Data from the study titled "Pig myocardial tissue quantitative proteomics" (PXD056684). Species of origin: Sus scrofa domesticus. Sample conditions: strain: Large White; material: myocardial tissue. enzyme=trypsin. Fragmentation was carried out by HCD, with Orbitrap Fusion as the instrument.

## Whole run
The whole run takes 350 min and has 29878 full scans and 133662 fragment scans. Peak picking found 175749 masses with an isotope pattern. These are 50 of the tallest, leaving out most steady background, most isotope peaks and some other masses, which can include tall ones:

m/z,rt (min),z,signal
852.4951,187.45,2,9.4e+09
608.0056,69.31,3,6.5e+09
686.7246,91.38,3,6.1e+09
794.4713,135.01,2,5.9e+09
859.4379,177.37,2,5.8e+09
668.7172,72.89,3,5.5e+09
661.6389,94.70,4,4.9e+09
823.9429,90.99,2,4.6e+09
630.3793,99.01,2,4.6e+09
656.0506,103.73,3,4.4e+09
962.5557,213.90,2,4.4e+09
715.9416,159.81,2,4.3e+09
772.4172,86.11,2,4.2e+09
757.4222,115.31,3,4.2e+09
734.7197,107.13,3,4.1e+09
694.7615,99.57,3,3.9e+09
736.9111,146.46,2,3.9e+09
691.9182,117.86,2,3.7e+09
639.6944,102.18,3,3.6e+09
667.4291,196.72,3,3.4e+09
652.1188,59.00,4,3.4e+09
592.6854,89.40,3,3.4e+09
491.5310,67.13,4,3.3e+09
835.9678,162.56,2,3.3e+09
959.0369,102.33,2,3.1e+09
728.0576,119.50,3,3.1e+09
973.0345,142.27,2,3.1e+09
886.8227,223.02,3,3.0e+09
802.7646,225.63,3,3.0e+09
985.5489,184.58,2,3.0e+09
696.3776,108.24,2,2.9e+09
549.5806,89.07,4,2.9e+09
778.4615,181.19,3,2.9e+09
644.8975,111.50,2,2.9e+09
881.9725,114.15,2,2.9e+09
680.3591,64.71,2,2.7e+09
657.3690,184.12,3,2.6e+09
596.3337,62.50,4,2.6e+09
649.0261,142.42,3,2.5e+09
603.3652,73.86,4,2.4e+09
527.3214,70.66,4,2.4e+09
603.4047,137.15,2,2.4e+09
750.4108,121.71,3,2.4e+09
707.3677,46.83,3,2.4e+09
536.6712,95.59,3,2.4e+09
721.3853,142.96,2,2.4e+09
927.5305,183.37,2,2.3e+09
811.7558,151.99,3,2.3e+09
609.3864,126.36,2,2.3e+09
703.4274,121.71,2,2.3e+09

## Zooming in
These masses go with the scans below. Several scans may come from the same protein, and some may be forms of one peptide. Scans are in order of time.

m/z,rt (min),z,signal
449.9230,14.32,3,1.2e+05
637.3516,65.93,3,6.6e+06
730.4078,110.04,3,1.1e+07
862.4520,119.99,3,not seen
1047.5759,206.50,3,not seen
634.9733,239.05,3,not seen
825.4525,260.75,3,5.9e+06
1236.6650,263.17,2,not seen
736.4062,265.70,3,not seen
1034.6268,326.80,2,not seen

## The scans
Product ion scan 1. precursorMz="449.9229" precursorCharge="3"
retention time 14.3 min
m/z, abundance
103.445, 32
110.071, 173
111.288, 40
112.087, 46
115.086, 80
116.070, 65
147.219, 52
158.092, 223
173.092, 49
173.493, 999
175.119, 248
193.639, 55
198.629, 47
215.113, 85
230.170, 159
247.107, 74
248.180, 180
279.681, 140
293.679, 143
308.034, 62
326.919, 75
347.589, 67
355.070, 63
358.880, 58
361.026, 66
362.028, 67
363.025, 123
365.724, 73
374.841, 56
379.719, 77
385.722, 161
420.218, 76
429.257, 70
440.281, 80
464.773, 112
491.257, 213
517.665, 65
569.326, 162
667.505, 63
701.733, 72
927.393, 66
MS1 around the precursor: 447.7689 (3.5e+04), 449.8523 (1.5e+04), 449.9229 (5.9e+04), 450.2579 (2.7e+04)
Matched peaks:
175.119 → y1
420.218 → y4
491.257 → y5
193.639 → b1^2
293.679 → b3^2
379.719 → b5^2
429.257 → b6^2
464.773 → b7^2
158.092 → y1-NH3
215.113 → y2-NH3
440.281 → b2-NH3
569.326 → b3-NH3
112.087 → R-NH3 immonium
230.170 → tag ion
Best hit: (+229.16)-RAEATVASTGR
Probability: 0.99
Alternative assignments: -

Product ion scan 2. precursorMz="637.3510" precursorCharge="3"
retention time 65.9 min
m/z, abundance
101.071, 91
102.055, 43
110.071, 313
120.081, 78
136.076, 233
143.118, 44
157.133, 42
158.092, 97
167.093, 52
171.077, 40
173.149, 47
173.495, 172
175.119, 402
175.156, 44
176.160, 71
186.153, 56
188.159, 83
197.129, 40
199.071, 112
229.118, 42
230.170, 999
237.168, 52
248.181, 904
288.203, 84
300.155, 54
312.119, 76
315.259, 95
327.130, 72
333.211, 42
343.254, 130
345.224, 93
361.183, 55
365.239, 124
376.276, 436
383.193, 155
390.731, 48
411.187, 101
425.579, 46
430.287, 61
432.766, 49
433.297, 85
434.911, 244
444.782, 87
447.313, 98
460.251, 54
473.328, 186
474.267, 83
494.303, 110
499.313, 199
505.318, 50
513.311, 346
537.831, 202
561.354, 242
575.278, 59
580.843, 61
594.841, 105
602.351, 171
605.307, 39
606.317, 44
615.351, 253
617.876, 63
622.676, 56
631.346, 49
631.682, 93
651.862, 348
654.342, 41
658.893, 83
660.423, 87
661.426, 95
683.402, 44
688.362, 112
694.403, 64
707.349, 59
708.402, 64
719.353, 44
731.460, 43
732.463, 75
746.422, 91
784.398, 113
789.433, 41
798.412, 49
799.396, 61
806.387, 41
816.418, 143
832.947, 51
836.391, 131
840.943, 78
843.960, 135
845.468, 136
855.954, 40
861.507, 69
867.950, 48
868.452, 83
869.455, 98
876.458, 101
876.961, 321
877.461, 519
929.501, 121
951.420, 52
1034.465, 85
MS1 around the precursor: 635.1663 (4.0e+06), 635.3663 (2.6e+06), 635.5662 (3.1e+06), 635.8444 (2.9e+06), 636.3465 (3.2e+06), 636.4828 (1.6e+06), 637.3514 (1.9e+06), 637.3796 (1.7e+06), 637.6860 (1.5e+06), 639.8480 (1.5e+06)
Matched peaks:
175.119 → y1
707.349 → y6
836.391 → y7
951.420 → y8
784.398 → y12^2
343.254 → b1
430.287 → b2
537.831 → b6^2
602.351 → b7^2
658.893 → b8^2
789.433 → b10^2
832.947 → b11^2
158.092 → y1-NH3
315.259 → a1
631.346 → precursor-H2O^3
631.682 → precursor-NH3^3
102.055 → E immonium
230.170 → tag ion
Best hit: (+229.16)-LSTAK(+229.16)DELTC(+57.02)SAR
Probability: 0.99
Alternative assignments: -

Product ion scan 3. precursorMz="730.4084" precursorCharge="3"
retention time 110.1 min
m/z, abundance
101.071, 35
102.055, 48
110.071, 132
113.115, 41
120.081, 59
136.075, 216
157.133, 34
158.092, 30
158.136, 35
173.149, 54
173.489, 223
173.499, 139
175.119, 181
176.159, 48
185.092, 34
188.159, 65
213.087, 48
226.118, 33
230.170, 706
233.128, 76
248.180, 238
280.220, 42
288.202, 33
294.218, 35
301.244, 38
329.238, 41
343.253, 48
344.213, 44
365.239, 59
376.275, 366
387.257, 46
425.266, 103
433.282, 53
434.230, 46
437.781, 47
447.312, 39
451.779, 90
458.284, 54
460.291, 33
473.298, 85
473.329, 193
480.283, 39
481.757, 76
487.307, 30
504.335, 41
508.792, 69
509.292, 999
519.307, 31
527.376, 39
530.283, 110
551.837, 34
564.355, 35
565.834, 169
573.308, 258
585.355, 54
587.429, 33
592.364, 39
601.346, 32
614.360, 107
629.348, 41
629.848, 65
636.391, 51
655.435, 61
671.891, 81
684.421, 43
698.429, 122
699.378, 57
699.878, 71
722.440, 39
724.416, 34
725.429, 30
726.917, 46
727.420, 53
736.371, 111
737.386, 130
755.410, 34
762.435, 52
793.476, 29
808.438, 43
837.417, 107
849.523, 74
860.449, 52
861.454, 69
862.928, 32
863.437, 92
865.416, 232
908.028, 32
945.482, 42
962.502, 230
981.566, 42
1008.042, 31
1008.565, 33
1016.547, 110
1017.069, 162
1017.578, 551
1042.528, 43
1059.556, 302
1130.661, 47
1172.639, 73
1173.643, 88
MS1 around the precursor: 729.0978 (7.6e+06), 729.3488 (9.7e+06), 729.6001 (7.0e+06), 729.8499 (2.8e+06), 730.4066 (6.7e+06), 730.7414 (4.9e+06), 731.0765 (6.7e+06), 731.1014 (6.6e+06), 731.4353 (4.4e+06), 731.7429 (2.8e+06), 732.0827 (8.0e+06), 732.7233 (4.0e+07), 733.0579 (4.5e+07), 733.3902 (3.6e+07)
Matched peaks:
175.119 → y1
288.202 → y2
962.502 → y8
481.757 → y8^2
1059.556 → y9
530.283 → y9^2
1172.639 → y10
587.429 → b1
294.218 → b1^2
387.257 → b2^2
451.779 → b3^2
1017.578 → b4
509.292 → b4^2
1130.661 → b5
565.834 → b5^2
614.360 → b6^2
726.917 → b8^2
762.435 → b9^2
158.092 → y1-NH3
945.482 → y8-NH3
1042.528 → y9-NH3
101.071 → Q immonium
102.055 → E immonium
136.075 → Y immonium
230.170 → tag ion
727.420 → b8^2+i
1173.643 → y10+i
Best hit: (+229.16)-K(+229.16)WEDLPPQAQSYIR
Probability: 0.99
Alternative assignments: -

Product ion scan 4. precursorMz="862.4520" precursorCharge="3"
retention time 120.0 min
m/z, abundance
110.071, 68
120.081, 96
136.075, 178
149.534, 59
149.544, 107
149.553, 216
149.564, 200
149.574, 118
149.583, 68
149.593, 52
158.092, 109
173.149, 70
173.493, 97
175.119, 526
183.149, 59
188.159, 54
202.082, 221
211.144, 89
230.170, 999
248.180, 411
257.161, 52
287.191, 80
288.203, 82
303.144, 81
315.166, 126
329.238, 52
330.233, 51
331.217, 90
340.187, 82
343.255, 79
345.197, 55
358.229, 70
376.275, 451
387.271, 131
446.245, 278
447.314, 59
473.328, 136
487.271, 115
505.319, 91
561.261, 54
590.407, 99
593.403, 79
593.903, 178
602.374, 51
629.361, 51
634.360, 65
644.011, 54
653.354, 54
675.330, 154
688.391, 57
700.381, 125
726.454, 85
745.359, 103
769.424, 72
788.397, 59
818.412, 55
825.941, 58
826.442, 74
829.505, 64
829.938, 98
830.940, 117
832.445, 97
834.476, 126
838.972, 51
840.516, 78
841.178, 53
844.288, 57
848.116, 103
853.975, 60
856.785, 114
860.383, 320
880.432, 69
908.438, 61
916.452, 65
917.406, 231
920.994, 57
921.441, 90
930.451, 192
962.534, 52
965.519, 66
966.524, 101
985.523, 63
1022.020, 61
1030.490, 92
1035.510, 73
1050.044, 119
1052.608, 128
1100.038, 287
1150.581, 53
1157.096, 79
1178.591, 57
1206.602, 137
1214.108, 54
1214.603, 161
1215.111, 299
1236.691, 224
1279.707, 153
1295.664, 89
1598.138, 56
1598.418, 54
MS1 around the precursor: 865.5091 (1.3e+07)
Matched peaks:
175.119 → y1
387.271 → y3
726.454 → y6
1052.608 → y10
1236.691 → y12
920.994 → y17^2
985.523 → y18^2
1050.044 → y19^2
287.191 → b1
358.229 → b2
487.271 → b3
745.359 → b5
860.383 → b6
917.406 → b7
1030.490 → b8
675.330 → b10^2
930.451 → b16^2
1035.510 → b18^2
1100.038 → b19^2
158.092 → y1-NH3
257.161 → y2-NH3
688.391 → y13-NH3^2
769.424 → y14-H2O^2
921.441 → b16-H2O^2
330.233 → a2
856.785 → precursor-NH3^3
340.187 → internal-PLE
136.075 → Y immonium
230.170 → tag ion
Best hit: (+229.16)-GAEEEDGIYRPSPAGTPLELVR
Probability: 0.99
Alternative assignments: -

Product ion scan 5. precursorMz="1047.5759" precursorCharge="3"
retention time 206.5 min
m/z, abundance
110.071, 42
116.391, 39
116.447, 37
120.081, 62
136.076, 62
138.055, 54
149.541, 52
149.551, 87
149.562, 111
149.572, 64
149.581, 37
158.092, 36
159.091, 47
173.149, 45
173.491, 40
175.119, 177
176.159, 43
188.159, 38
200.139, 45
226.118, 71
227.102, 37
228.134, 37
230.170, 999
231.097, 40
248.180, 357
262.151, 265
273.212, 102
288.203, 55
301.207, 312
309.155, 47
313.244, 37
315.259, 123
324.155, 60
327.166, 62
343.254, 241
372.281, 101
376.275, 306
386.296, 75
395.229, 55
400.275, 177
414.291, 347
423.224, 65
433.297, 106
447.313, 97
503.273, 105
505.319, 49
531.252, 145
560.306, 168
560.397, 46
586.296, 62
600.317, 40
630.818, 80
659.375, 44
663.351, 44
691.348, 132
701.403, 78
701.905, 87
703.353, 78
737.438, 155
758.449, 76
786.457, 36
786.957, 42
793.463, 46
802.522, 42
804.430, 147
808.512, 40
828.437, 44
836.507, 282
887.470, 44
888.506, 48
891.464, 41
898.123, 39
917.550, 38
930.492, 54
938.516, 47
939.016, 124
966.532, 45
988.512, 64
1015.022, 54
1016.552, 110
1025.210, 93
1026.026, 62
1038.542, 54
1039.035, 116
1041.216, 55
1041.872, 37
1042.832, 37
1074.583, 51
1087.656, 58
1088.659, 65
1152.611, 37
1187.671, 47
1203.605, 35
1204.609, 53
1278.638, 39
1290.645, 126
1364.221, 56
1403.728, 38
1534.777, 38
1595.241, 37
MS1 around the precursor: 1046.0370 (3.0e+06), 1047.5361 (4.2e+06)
Matched peaks:
175.119 → y1
262.151 → y2
531.252 → y5
888.506 → y6
1074.583 → y7
1187.671 → y8
786.457 → y12^2
1152.611 → y18^2
343.254 → b1
414.291 → b2
737.438 → b5
836.507 → b6
158.092 → y1-NH3
315.259 → a1
386.296 → a2
808.512 → a6
309.155 → internal-PQT-H2O
324.155 → internal-PPE
327.166 → internal-PQT
423.224 → internal-PPEV
136.076 → Y immonium
159.091 → W immonium
230.170 → tag ion
786.957 → y12^2+i
Best hit: (+229.16)-LAPPEVPQTYQDTALVLWK(+229.16)PGDSR isolated at M+1
Probability: 0.90
Alternative assignments: -

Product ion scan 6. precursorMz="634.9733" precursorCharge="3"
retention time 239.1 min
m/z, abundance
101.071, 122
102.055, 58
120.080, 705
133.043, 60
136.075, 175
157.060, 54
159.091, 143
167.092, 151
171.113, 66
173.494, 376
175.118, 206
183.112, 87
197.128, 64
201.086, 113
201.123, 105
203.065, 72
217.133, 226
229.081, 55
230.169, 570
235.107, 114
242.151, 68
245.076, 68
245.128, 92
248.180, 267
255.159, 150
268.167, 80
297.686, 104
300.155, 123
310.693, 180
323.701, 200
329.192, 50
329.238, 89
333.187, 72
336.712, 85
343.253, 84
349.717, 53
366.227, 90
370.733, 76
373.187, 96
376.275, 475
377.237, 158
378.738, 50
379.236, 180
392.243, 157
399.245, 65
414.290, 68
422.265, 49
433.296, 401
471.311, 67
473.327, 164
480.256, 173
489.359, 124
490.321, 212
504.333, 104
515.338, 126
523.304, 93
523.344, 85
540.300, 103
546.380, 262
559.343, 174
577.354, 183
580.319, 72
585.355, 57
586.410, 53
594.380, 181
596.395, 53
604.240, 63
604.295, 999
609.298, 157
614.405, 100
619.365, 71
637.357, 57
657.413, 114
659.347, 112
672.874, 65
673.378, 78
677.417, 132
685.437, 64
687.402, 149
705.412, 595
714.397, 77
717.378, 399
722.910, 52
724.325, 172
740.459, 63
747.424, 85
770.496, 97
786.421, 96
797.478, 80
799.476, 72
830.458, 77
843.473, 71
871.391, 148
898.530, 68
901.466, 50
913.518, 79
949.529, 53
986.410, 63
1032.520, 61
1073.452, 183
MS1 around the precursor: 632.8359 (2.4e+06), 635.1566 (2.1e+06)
Matched peaks:
175.118 → y1
333.187 → y3
480.256 → y4
609.298 → y5
724.325 → y6
871.391 → y7
986.410 → y8
1073.452 → y9
329.238 → b1
604.295 → b3
717.378 → b4
830.458 → b5
1032.520 → b7
102.055 → E immonium
120.080 → F immonium
133.043 → C(cam) immonium
230.169 → tag ion
Best hit: (+229.16)-VC(+57.02)DLLSDFDEFSAR
Probability: 0.99
Alternative assignments: -

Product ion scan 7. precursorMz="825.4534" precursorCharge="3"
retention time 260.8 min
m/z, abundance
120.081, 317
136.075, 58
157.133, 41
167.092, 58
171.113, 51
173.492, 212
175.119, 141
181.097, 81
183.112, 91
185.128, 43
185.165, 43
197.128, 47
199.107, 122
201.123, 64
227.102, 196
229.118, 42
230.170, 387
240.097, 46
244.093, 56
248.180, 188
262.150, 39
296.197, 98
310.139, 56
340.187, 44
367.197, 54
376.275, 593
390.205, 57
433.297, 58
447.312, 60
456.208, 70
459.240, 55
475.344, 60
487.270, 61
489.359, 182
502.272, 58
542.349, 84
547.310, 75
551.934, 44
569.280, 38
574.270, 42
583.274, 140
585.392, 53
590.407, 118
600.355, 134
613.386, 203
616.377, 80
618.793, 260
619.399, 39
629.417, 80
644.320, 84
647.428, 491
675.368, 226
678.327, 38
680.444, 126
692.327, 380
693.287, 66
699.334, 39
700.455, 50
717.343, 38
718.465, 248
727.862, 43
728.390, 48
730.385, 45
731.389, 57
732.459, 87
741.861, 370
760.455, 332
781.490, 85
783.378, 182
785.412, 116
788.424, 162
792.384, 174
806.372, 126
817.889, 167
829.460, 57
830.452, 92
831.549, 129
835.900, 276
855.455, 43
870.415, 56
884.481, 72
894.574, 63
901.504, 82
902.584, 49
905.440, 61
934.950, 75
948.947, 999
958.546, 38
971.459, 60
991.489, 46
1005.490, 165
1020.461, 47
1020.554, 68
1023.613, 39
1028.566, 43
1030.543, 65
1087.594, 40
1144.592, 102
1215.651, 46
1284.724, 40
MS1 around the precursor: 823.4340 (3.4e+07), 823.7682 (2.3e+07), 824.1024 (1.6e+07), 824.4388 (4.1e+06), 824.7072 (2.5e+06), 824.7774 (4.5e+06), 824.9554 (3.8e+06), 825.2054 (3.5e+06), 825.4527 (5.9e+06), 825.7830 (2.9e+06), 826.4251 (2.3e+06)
Matched peaks:
175.119 → y1
262.150 → y2
390.205 → y3
616.377 → y5
788.424 → y7
901.504 → y8
1030.543 → y9
1144.592 → y10
542.349 → b4
613.386 → b5
760.455 → b6
958.546 → b8
1087.594 → b9
1215.651 → b10
884.481 → y8-NH3
585.392 → a5
732.459 → a6
120.081 → F immonium
230.170 → tag ion
Best hit: (+229.16)-VGVGAFPTEQINEIGDLLQSR isolated at M+2
Probability: 0.90
Alternative assignments: -

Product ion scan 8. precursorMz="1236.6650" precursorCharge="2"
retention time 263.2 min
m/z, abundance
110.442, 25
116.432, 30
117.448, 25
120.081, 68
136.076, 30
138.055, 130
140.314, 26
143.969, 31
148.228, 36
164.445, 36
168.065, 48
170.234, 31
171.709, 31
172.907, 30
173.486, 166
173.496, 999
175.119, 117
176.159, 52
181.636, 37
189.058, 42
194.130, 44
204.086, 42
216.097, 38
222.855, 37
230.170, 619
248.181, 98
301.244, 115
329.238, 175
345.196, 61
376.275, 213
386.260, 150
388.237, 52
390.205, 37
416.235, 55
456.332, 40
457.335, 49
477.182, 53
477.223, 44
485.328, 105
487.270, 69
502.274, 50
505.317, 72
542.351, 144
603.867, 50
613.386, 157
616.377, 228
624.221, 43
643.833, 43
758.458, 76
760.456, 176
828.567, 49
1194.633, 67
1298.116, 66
Matched peaks:
175.119 → y1
390.205 → y3
616.377 → y5
329.238 → b1
386.260 → b2
485.328 → b3
542.351 → b4
613.386 → b5
760.456 → b6
301.244 → a1
457.335 → a3
120.081 → F immonium
230.170 → tag ion
Best hit: (+229.16)-VGVGAFPTEQINEIGDLLQSR
Probability: 0.90
Alternative assignments: -

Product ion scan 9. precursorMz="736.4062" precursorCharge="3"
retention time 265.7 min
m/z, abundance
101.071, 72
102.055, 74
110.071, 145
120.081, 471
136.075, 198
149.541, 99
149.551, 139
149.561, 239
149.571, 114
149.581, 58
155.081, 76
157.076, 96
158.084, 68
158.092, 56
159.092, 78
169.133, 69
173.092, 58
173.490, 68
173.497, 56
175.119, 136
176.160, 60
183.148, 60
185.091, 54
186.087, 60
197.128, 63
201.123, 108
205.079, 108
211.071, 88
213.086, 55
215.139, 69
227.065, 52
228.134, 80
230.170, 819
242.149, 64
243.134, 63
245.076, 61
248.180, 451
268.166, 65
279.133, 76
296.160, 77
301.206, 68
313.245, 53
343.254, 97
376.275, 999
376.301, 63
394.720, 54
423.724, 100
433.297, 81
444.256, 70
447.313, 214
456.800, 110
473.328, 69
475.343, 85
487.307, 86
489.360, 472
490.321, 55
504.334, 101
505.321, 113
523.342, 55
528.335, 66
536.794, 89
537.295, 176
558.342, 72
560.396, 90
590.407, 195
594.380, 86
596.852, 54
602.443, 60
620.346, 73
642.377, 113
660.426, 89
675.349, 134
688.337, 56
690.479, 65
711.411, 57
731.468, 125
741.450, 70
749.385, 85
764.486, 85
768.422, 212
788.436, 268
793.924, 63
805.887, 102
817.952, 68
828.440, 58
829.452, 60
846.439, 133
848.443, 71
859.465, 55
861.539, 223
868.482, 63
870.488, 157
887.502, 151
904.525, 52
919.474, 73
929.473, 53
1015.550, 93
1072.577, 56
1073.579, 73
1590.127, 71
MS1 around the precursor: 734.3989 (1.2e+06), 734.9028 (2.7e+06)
Matched peaks: no assignments
Best hit: no confident match

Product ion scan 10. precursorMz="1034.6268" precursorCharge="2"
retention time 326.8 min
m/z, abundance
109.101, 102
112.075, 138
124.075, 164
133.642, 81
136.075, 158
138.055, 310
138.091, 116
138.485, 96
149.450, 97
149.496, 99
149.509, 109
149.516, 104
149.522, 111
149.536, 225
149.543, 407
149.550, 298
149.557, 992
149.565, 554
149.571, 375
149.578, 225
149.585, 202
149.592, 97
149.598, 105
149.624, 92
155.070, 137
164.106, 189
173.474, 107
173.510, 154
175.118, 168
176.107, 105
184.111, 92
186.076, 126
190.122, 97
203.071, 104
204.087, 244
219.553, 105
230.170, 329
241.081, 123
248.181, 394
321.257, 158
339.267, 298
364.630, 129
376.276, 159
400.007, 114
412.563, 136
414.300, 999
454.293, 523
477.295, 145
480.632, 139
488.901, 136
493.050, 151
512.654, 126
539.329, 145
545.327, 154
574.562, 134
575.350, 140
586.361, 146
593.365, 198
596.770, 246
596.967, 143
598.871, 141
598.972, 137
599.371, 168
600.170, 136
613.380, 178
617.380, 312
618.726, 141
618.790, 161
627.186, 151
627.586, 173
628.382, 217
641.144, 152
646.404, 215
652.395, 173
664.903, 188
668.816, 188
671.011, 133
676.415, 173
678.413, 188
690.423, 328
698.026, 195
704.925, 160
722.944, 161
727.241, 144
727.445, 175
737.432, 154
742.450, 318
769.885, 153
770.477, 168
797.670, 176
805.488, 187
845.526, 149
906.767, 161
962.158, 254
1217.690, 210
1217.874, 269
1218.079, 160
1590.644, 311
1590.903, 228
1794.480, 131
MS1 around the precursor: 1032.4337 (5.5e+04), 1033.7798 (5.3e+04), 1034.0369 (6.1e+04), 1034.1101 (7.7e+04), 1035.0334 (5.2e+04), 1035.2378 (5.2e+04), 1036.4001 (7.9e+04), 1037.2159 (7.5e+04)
Matched peaks: no assignments
Best hit: not identified

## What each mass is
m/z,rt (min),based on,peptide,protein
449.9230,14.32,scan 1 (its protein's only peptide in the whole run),(+229.16)-RAEATVASTGR,Synaptosomal-associated protein 29 (A0A4X1UYS3) (rests on one peptide)
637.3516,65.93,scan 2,(+229.16)-LSTAK(+229.16)DELTC(+57.02)SAR,SPEG
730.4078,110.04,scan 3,(+229.16)-K(+229.16)WEDLPPQAQSYIR,ADSS1
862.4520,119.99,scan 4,(+229.16)-GAEEEDGIYRPSPAGTPLELVR,SPEG
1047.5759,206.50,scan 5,(+229.16)-LAPPEVPQTYQDTALVLWK(+229.16)PGDSR isolated at M+1,SPEG
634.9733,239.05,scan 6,(+229.16)-VC(+57.02)DLLSDFDEFSAR,ADSS1
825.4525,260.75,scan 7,(+229.16)-VGVGAFPTEQINEIGDLLQSR isolated at M+2,a variant or close relative of ADSS1
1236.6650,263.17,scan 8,(+229.16)-VGVGAFPTEQINEIGDLLQSR,a variant or close relative of ADSS1
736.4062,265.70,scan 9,no label,-
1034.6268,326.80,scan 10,no label,-

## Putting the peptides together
- Scans 2, 4 and 5: 3 peptides of non-specific serine/threonine protein kinase (SPEG, A0A8D0NHJ2). These scans cover residues 1041-1053, 2365-2386 and 2681-2704 of its 3268 residues.
- Scans 3, 6, 7 and 8: 3 peptides of Adenylosuccinate synthetase isozyme 1 (ADSS1, A4Z6H0) or of its close relatives.